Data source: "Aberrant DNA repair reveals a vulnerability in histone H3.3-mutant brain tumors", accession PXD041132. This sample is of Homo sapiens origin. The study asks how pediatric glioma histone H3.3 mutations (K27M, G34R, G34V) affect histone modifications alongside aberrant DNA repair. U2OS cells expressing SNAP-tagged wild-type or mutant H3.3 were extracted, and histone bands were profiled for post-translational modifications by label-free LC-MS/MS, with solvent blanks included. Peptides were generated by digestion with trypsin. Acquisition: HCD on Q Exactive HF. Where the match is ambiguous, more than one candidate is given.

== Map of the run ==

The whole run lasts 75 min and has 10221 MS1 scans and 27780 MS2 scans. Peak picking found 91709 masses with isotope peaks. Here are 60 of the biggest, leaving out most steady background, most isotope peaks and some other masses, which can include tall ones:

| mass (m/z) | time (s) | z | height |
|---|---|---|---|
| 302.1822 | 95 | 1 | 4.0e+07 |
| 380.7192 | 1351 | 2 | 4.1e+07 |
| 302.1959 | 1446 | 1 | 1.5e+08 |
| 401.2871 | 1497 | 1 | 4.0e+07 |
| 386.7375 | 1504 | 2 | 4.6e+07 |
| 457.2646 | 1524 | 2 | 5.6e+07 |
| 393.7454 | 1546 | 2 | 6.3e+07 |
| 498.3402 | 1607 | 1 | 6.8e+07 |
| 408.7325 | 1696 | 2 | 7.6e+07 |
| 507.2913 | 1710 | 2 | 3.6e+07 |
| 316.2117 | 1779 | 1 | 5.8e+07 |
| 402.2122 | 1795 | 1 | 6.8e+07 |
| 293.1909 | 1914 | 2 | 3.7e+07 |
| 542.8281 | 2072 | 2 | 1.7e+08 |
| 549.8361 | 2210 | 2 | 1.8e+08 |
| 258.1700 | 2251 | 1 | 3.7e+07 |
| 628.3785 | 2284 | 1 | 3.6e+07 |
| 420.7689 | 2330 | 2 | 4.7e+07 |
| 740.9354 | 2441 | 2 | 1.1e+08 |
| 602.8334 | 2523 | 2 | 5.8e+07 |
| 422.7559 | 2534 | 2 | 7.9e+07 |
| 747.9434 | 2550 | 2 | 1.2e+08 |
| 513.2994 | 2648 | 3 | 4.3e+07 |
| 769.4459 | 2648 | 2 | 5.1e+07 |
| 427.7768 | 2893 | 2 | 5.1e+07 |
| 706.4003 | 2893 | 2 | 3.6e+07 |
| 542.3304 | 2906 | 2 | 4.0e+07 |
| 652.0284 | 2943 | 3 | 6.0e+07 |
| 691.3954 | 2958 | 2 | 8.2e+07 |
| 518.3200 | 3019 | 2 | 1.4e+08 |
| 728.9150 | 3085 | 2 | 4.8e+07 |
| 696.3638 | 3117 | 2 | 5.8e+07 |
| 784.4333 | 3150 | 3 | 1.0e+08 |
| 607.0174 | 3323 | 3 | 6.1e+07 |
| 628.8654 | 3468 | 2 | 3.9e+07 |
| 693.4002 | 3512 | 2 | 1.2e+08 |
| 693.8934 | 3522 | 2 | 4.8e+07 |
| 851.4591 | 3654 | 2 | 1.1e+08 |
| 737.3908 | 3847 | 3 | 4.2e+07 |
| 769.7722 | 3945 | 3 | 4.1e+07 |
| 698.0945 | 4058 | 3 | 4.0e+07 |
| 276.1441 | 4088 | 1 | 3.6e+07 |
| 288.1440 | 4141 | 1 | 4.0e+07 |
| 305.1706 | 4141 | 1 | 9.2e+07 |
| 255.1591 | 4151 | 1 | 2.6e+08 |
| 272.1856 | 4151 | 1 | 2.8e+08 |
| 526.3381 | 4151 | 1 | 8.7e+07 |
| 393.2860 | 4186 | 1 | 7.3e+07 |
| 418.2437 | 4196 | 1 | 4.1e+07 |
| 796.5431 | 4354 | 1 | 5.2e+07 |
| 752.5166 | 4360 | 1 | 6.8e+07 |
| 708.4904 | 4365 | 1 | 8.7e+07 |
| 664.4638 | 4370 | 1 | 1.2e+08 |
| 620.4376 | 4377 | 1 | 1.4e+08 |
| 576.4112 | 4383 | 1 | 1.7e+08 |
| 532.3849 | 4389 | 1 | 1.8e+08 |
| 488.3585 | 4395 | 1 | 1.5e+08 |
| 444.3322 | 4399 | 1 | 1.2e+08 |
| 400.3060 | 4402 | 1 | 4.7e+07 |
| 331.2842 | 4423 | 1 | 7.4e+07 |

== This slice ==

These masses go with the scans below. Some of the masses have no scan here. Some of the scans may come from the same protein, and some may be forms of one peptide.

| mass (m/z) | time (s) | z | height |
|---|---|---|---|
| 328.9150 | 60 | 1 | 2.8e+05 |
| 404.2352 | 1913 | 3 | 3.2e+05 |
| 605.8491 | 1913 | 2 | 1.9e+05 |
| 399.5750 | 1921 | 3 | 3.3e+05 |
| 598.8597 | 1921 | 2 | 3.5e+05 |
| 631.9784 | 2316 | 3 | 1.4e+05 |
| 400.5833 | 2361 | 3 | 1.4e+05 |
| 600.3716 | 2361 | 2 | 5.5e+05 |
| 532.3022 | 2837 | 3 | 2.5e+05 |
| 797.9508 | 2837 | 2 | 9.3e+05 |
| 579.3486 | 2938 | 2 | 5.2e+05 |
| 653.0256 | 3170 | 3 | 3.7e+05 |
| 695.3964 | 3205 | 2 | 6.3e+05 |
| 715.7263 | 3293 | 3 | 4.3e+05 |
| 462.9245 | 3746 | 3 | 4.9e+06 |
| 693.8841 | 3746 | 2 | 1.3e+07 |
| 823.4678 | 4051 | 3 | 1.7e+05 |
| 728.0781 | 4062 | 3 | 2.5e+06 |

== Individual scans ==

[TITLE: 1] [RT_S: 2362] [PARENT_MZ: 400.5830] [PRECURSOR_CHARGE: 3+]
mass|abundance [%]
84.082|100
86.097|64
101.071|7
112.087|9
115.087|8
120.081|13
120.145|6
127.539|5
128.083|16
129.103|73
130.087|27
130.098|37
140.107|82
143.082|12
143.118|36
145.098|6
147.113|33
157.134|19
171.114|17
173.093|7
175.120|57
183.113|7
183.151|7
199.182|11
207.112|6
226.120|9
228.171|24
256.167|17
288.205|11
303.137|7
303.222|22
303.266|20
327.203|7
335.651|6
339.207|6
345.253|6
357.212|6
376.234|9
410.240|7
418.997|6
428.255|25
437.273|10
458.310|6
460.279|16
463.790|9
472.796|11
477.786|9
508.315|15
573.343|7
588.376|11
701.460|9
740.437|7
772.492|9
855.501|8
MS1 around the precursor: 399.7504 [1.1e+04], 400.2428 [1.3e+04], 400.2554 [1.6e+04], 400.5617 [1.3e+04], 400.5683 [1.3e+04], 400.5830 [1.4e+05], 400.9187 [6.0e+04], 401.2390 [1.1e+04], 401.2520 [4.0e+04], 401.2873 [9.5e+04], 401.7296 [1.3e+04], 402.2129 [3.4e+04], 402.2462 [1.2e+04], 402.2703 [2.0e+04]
Plausible peptides:
- K[+56.0262]AATALKDVVK - fair
- [+56.0262]-KAATALKDVVK - speculative
The fragments leave the site open.
Source protein: Protein disulfide-isomerase A6 (PDIA6, Q15084)
What each peak is for the first candidate: {"immonium K-NH3": 84.082, "y1-H2O": 129.103, "immonium L/I": 86.097, "y1": 147.113, "y1-NH3": 130.087, "b4": 428.255, "a2": 228.171, "a1": 157.134, "b2": 256.167, "y4": 460.279, "y10++": 508.315, "y5": 588.376, "y9++": 472.796, "y8++": 437.273, "y6": 701.460, "y9-H2O++": 463.790, "b9++": 477.786, "y7": 772.492, "b8": 855.501, "b4-H2O": 410.240, "b3": 327.203, "y3": 345.253}

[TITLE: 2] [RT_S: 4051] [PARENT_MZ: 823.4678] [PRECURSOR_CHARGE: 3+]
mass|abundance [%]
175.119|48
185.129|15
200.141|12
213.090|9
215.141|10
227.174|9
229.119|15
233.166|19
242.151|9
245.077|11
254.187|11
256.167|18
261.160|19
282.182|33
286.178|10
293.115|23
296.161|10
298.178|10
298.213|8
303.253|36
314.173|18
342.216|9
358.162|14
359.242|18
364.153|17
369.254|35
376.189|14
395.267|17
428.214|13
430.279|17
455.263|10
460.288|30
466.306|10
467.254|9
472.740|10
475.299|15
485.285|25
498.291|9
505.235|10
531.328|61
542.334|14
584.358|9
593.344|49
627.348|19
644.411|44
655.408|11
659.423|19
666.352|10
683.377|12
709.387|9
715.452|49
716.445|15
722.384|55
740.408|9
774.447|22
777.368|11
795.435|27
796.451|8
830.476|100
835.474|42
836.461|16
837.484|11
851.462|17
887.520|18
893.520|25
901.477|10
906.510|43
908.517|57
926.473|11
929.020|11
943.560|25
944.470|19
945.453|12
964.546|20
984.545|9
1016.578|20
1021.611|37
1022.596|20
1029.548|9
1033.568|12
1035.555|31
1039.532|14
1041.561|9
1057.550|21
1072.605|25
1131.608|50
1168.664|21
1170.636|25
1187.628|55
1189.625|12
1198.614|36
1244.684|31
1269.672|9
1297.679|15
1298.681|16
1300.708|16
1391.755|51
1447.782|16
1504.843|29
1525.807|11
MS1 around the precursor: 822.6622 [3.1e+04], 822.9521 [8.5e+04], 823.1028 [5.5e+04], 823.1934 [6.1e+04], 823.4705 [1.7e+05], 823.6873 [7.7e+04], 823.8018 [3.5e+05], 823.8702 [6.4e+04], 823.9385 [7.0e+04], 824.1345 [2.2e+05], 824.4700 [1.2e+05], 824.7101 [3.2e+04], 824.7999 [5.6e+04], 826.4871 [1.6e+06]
Plausible peptides: none found

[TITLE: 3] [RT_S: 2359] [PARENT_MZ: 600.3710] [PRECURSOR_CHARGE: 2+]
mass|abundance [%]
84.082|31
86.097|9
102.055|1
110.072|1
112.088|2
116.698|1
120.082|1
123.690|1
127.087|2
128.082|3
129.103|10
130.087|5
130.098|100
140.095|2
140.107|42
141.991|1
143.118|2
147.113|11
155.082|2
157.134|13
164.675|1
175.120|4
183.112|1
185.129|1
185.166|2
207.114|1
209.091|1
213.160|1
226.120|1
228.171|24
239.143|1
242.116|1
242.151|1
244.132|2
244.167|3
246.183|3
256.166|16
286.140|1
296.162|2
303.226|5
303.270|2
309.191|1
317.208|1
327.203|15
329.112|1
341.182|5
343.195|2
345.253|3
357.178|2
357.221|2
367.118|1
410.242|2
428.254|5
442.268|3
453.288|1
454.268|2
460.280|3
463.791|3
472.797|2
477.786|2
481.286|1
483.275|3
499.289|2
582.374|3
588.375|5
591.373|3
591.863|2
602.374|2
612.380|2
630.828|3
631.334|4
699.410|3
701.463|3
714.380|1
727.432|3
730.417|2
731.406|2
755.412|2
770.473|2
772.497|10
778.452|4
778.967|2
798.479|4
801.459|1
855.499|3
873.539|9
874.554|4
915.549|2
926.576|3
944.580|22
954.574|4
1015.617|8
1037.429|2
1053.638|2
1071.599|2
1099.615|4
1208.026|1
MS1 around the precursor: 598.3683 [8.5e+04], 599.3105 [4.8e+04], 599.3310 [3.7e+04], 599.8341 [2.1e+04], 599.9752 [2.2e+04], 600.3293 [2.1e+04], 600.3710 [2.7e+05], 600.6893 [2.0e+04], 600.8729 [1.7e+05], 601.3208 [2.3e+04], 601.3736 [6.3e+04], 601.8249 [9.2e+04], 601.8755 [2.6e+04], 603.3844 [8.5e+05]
Plausible peptides:
- K[+56.0262]AATALKDVVK - good
Source protein: Protein disulfide-isomerase A6 (PDIA6, Q15084)
What each peak is: {"immonium K-NH3": 84.082, "a2": 228.171, "y9": 944.580, "b2": 256.166, "b3": 327.203, "a1": 157.134, "y1": 147.113, "y1-H2O": 129.103, "y7": 772.497, "immonium L/I": 86.097, "y8": 873.539, "y10": 1015.617, "y1-NH3": 130.087, "y5": 588.375, "b4": 428.254, "b9": 954.574, "y6": 701.463, "y3": 345.253, "y4": 460.280, "b8": 855.499, "y2": 246.183, "y9-H2O++": 463.791, "precursor-H2O++": 591.373, "y9-H2O": 926.576, "y4-H2O": 442.268, "b10": 1053.638, "b4-H2O": 410.242, "y9++": 472.797, "int AAT": 244.132, "b9++": 477.786, "precursor-NH3++": 591.863, "b5": 499.289, "b6": 612.380, "b2-NH3": 239.143, "b5-H2O": 481.286, "int AAT-H2O": 226.120, "b3-H2O": 309.191}

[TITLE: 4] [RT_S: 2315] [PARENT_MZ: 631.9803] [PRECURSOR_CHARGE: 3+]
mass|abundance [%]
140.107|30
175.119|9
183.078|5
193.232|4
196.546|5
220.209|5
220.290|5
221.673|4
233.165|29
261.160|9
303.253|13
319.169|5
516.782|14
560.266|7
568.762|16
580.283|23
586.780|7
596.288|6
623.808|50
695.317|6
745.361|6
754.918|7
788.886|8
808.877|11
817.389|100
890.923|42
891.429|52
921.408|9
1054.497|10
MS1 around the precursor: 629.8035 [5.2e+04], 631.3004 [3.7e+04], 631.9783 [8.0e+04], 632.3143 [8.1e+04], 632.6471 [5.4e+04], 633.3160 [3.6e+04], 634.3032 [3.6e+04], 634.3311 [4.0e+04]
Plausible peptides:
- IFGSNK[+56.0262]NRPEDYQGGR - good
Source protein: Protein disulfide-isomerase A6 (PDIA6, Q15084)
What each peak is: {"y14++": 817.389, "y15++ M+1": 891.429, "y15++": 890.923, "a2": 233.165, "y5": 580.283, "y14-NH3++": 808.877, "b2": 261.160, "y1": 175.119, "y8": 921.408, "y13++": 788.886, "y10++": 596.288, "y12++": 745.361, "y6": 695.317}

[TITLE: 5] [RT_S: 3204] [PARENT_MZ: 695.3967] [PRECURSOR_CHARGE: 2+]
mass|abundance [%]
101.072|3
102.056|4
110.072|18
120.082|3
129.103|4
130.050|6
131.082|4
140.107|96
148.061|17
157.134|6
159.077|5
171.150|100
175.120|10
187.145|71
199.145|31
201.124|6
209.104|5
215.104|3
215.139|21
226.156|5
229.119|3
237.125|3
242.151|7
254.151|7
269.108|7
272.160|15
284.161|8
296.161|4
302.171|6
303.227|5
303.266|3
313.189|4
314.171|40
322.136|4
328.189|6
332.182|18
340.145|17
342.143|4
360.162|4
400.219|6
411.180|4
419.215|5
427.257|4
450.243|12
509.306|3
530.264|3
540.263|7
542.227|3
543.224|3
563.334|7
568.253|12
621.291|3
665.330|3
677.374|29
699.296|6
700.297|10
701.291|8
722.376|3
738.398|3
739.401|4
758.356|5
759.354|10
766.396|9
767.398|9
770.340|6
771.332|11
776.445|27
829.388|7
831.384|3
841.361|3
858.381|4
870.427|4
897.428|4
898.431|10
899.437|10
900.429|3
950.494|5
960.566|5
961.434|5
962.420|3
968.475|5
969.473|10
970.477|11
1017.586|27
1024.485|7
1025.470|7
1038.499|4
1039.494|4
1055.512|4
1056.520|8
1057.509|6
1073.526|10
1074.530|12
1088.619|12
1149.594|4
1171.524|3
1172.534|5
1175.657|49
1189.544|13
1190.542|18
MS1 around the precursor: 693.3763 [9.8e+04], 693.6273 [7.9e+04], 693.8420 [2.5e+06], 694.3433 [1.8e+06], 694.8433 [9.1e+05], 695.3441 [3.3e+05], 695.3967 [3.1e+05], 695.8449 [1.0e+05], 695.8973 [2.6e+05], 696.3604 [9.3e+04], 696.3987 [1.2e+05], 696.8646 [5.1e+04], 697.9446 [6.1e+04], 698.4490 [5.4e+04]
Plausible peptides:
- TISAGK[+56.0262]VNLGAFR - good
Source protein: COP9 signalosome complex subunit 5 (COPS5, Q92905)
What each peak is: {"a2": 187.145, "y11": 1175.657, "y6": 677.374, "y9": 1017.586, "y7": 776.445, "b2": 215.139, "int ISA": 272.160, "y10": 1088.619, "y4": 450.243, "y1": 175.120, "b3-H2O": 284.161, "int LGA": 242.151, "int ISA-H2O": 254.151, "y5": 563.334, "int SAGK[+56.0262]": 400.219, "b3": 302.171, "y8": 960.566, "int AGK[+56.0262]": 313.189, "immonium F": 120.082}

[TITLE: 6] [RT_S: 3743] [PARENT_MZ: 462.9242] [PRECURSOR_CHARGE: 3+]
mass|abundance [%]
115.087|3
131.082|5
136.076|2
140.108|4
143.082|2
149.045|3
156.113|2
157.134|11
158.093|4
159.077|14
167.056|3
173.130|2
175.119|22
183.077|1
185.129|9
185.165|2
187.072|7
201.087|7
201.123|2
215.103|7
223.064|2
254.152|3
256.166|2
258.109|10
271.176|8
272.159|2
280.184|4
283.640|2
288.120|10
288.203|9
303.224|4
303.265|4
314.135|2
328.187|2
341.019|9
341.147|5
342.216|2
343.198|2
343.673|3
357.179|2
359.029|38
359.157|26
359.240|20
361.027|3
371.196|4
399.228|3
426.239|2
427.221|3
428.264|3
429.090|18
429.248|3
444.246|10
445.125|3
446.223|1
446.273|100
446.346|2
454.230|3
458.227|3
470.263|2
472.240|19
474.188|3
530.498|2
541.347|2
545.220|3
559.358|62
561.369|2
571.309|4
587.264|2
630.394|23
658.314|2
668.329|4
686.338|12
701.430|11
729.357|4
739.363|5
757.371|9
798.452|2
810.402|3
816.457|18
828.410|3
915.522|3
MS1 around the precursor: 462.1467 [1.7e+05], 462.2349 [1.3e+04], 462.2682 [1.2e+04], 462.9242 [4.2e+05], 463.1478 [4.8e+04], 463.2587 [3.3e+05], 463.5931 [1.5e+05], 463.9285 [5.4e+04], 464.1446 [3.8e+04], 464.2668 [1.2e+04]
Plausible peptides:
- TGEAIVDAALSALR - firm
Source protein: Protein disulfide-isomerase A6 (PDIA6, Q15084)
What each peak is: {"y4": 446.273, "y5": 559.358, "b4": 359.157, "y6": 630.394, "y1": 175.119, "y3": 359.240, "b5": 472.240, "y8": 816.457, "b2": 159.077, "b7": 686.338, "int AI-CO": 157.134, "y7": 701.430, "a5": 444.246, "b3": 288.120, "int GEA": 258.109, "y2": 288.203, "b8": 757.371, "int AI": 185.129, "y2-NH3": 271.176, "int EA": 201.087, "int GE": 187.072, "int VD": 215.103, "b8-H2O": 739.363, "b4-H2O": 341.147, "a2": 131.082, "b7-H2O": 668.329, "b6": 571.309, "y5++": 280.184, "y1-NH3": 158.093, "y9": 915.522, "y4-H2O": 428.264, "b5-H2O": 454.230, "b9-H2O": 810.402, "b9": 828.410, "int AA-CO": 115.087, "y4-NH3": 429.248, "int ALS-H2O": 254.152, "int ALS": 272.159, "int LS": 201.123, "y3-NH3": 342.216, "y8-H2O": 798.452, "int AAL": 256.166, "int VDAA": 357.179, "int AA": 143.082, "y5-H2O": 541.347, "int AALS": 343.198, "int LS-CO": 173.130, "int IVD": 328.187, "int EA-H2O": 183.077}

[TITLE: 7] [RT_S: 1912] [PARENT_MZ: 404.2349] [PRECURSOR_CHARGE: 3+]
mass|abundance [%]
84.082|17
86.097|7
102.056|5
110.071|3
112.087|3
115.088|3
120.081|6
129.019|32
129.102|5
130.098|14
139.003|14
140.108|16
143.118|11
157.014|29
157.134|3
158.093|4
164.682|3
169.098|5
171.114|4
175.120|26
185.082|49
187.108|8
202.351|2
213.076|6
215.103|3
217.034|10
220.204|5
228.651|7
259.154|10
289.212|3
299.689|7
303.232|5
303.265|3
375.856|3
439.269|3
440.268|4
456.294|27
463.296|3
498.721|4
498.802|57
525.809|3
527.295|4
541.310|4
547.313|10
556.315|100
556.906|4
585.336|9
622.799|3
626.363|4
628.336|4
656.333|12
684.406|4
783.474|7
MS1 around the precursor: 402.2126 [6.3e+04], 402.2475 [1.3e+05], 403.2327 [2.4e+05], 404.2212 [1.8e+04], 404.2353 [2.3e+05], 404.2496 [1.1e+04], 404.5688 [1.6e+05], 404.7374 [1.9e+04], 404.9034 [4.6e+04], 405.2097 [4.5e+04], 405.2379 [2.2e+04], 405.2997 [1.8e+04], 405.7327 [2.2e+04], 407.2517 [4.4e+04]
Plausible peptides:
- VDGRVVEPK[+56.0262]R - good
Source protein: Heterogeneous nuclear ribonucleoprotein A1 (HNRNPA1, P09651) (or a close relative)
What each peak is: {"y9++": 556.315, "y8++": 498.802, "y3": 456.294, "y1": 175.120, "y9-H2O++": 547.313, "y4": 585.336, "a2": 187.108, "y3++": 228.651, "y6": 783.474, "immonium E": 102.056, "y1-NH3": 158.093, "b5": 527.295, "y5": 684.406, "b6": 626.363, "y3-NH3": 439.269, "immonium R-NH3": 112.087, "b2": 215.103}

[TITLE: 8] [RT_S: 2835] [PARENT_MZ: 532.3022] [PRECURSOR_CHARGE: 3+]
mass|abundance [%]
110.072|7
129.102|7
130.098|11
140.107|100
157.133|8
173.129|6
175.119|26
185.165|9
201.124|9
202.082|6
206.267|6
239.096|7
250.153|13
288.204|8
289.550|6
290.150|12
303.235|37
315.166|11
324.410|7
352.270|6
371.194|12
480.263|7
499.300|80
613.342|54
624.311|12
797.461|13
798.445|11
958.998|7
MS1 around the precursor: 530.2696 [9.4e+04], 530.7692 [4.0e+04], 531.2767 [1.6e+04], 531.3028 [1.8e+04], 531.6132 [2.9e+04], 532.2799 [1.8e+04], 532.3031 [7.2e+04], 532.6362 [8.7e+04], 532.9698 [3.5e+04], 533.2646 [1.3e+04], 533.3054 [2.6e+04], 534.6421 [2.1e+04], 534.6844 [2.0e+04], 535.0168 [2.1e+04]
Plausible peptides:
- ISNLK[+56.0262]DAK[+56.0262]NPNLR - good
Source protein: Transcription elongation factor A protein 1 (TCEA1, P23193)
What each peak is: {"y4": 499.300, "y5": 613.342, "y1": 175.119, "y6": 797.461, "y4++": 250.153, "int K[+56.0262]DA": 371.194, "b3": 315.166, "b2": 201.124, "y2": 288.204, "a2": 173.129, "int SN": 202.082}

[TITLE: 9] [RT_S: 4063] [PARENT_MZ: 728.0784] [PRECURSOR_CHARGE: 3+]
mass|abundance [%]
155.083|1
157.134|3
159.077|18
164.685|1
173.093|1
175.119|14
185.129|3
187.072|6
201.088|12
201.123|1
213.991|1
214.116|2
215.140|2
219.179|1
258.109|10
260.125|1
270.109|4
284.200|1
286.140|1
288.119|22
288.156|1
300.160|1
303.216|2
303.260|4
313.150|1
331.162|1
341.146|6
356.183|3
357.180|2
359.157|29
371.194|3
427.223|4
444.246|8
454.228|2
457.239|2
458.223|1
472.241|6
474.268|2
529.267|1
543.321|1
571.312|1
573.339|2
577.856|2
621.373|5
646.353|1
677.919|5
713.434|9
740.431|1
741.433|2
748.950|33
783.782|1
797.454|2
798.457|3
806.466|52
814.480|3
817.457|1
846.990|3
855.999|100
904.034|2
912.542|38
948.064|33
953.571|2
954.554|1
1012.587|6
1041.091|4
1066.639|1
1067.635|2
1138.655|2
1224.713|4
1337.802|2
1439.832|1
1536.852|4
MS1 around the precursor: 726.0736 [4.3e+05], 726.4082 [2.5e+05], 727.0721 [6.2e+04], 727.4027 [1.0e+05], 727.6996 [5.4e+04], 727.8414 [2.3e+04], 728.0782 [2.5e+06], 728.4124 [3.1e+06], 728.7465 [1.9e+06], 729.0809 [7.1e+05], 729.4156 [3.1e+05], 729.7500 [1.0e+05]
Relative to scan 6, the neutral mass is about 795.46 Da heavier. Shared peaks include scan 6's b2, b3, b4, b5, b6 and y1. Shifted by that mass, divided by the ion's charge: scan 6's y5++ to 677.919 (y11++ here).
Plausible peptides:
- TGEAIVDAALSALRQLVK[+56.0262]DR - good
Source protein: Protein disulfide-isomerase A6 (PDIA6, Q15084)
What each peak is: {"y15++": 855.999, "y14++": 806.466, "y16++": 912.542, "y13++": 748.950, "y17++": 948.064, "b4": 359.157, "b3": 288.119, "b2": 159.077, "y1": 175.119, "int EA": 201.088, "int GEA": 258.109, "y12++": 713.434, "a5": 444.246, "b4-H2O": 341.146, "b5": 472.241, "int GE": 187.072, "y18++": 1012.587, "y11++": 677.919, "y10++": 621.373, "b3-H2O": 270.109, "y19++": 1041.091, "y10-NH3": 1224.713, "int AI-CO": 157.134, "y6": 814.480, "int GEAI": 371.194, "int AI": 185.129, "y15-H2O++": 846.990, "y6-NH3": 797.454, "y3-NH3": 457.239, "int VDAA": 357.180, "y4": 573.339, "y11-NH3": 1337.802, "b5-H2O": 454.228, "y9++": 577.856, "y3": 474.268, "y8-NH3 M+1": 1067.635, "y16-NH3++": 904.034, "y8-NH3": 1066.639, "int EA-CO": 173.093, "y13-NH3++": 740.431, "int VDA": 286.140, "int VK[+56.0262]": 284.200, "a3": 260.125, "b6": 571.312, "a4": 331.162, "int LS": 201.123}

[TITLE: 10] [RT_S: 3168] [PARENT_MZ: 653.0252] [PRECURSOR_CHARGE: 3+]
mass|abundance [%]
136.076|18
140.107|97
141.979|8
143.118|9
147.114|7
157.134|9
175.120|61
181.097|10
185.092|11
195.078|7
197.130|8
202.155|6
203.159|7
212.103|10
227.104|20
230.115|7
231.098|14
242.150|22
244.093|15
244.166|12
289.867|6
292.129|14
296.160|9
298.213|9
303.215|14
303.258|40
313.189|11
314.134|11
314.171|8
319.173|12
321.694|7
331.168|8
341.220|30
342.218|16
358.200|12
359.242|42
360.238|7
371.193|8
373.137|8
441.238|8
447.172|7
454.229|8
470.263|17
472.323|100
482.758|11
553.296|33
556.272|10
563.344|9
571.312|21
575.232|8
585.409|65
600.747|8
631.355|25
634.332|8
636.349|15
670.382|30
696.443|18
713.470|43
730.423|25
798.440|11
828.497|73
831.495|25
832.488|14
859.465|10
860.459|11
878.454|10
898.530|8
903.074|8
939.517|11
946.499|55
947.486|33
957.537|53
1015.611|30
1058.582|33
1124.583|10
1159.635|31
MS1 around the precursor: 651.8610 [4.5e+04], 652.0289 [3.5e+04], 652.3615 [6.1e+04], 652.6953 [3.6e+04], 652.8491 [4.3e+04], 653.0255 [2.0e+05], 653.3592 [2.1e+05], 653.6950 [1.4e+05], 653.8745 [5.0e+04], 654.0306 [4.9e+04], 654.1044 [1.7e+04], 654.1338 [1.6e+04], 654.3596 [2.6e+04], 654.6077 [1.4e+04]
Plausible peptides:
- VGK[+56.0262]ETVQTTEDQILK[+56.0262]R - good
Source protein: Vinculin (VCL, P18206)
What each peak is: {"y3": 472.323, "y6": 828.497, "y4": 585.409, "y1": 175.120, "y7": 957.537, "y5": 713.470, "y2": 359.242, "b5-H2O": 553.296, "y8": 1058.582, "y9": 1159.635, "b3": 341.220, "b6": 670.382, "int GK[+56.0262]": 242.150, "b5": 571.312, "y5-NH3": 696.443, "b4": 470.263, "y2-NH3": 342.218, "int DQ": 244.093, "int ET": 231.098, "b7": 798.440, "int QT-H2O": 212.103, "int K[+56.0262]E-H2O": 296.160, "int LK[+56.0262]": 298.213, "int GK[+56.0262]E": 371.193, "int K[+56.0262]E": 314.171, "b8-H2O++": 441.238, "int EDQ": 373.137, "int TTED": 447.172, "int QT": 230.115}

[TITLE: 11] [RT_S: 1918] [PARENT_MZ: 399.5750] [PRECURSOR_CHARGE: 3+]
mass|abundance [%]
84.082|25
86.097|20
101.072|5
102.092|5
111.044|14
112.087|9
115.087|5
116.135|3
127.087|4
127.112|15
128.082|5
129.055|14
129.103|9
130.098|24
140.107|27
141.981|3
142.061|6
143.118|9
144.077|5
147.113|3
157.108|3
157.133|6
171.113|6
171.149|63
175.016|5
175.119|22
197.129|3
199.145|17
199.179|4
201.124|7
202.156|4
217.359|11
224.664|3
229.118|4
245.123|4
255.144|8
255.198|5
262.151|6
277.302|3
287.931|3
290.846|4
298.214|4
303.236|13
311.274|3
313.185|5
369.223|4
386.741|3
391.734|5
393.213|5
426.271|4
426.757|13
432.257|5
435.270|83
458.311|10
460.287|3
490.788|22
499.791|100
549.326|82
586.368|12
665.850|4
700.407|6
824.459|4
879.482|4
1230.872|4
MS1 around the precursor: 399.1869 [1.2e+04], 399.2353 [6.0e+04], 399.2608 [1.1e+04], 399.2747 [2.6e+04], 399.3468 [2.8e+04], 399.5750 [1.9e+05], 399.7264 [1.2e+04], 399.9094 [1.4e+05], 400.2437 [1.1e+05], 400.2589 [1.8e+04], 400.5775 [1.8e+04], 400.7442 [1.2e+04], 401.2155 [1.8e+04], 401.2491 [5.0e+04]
Plausible peptides:
- VVEPK[+56.0262]RAVSR - good
Source protein: Heterogeneous nuclear ribonucleoprotein A1 (HNRNPA1, P09651) (or a close relative)
What each peak is: {"y8++": 499.791, "y7++": 435.270, "y9++": 549.326, "a2": 171.149, "y1": 175.119, "y8-H2O++": 490.788, "b2": 199.145, "y7-NH3++": 426.757, "immonium R-NH3": 112.087, "int AV-CO": 143.118, "int VE-CO": 201.124, "y2": 262.151, "int AV": 171.113, "y4": 432.257, "y2-NH3": 245.123, "int VE": 229.118, "y1-H2O": 157.108, "y6++": 386.741}

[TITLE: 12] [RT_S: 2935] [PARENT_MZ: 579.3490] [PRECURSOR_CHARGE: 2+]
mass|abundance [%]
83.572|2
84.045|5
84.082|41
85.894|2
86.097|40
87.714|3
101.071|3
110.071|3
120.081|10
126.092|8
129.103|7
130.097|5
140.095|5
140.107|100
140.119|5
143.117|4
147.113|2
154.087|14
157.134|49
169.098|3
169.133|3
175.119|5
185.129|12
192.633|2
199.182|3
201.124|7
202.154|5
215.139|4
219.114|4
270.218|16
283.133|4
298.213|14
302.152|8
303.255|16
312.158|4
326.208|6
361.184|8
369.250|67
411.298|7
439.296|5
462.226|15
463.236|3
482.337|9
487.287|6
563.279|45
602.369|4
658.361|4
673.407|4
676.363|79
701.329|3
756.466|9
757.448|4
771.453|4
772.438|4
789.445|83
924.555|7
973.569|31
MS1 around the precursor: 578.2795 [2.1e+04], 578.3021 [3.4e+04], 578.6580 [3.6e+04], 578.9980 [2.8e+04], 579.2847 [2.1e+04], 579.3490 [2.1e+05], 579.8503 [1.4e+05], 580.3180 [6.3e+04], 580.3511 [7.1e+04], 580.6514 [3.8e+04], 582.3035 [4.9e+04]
Plausible peptides:
- ALK[+56.0262]LLTTGRE - good
Source protein: Vacuolar protein sorting-associated protein VTA1 homolog (VTA1, Q9NP79)
What each peak is: {"y7": 789.445, "y6": 676.363, "b3": 369.250, "a2": 157.134, "y5": 563.279, "immonium L/I": 86.097, "y8": 973.569, "y4": 462.226, "b5++": 298.213, "b2": 185.129, "b4": 482.337, "y3": 361.184, "int LK[+56.0262]L": 411.298, "y8++": 487.287, "immonium E-H2O": 84.045, "int LT": 215.139}

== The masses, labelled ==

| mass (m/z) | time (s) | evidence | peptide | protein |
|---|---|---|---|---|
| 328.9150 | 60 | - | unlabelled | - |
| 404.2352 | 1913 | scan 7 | VDGRVVEPK[+56.0262]R | HNRNPA1 (or a close relative) |
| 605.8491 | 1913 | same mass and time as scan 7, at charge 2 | VDGRVVEPK[+56.0262]R | HNRNPA1 (or a close relative) |
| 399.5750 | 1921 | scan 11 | VVEPK[+56.0262]RAVSR | HNRNPA1 (or a close relative) |
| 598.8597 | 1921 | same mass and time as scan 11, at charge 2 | VVEPK[+56.0262]RAVSR | HNRNPA1 (or a close relative) |
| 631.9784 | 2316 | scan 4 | IFGSNK[+56.0262]NRPEDYQGGR | PDIA6 |
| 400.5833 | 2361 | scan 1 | K[+56.0262]AATALKDVVK (site uncertain) | PDIA6 |
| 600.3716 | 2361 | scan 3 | K[+56.0262]AATALKDVVK | PDIA6 |
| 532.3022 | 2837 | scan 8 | ISNLK[+56.0262]DAK[+56.0262]NPNLR | TCEA1 |
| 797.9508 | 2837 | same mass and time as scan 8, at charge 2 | ISNLK[+56.0262]DAK[+56.0262]NPNLR | TCEA1 |
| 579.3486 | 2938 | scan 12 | ALK[+56.0262]LLTTGRE | VTA1 |
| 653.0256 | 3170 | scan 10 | VGK[+56.0262]ETVQTTEDQILK[+56.0262]R | VCL |
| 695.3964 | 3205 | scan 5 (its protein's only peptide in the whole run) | TISAGK[+56.0262]VNLGAFR | COPS5 (rests on one peptide) |
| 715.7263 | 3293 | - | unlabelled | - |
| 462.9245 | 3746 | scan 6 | TGEAIVDAALSALR | PDIA6 |
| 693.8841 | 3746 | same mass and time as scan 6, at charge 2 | TGEAIVDAALSALR | PDIA6 |
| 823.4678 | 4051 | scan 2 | unlabelled | - |
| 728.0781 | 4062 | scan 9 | TGEAIVDAALSALRQLVK[+56.0262]DR | PDIA6 |

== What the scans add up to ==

- Scans 1, 3, 4, 6 and 9: 4 peptides of Protein disulfide-isomerase A6 (PDIA6, Q15084). These scans cover residues 67-77 and 103-138 of its 440 residues.
- Scans 7 and 11: 2 peptides of Heterogeneous nuclear ribonucleoprotein A1 (HNRNPA1, P09651). These scans cover residues 79-92 of its 372 residues. Each could also come from a close relative.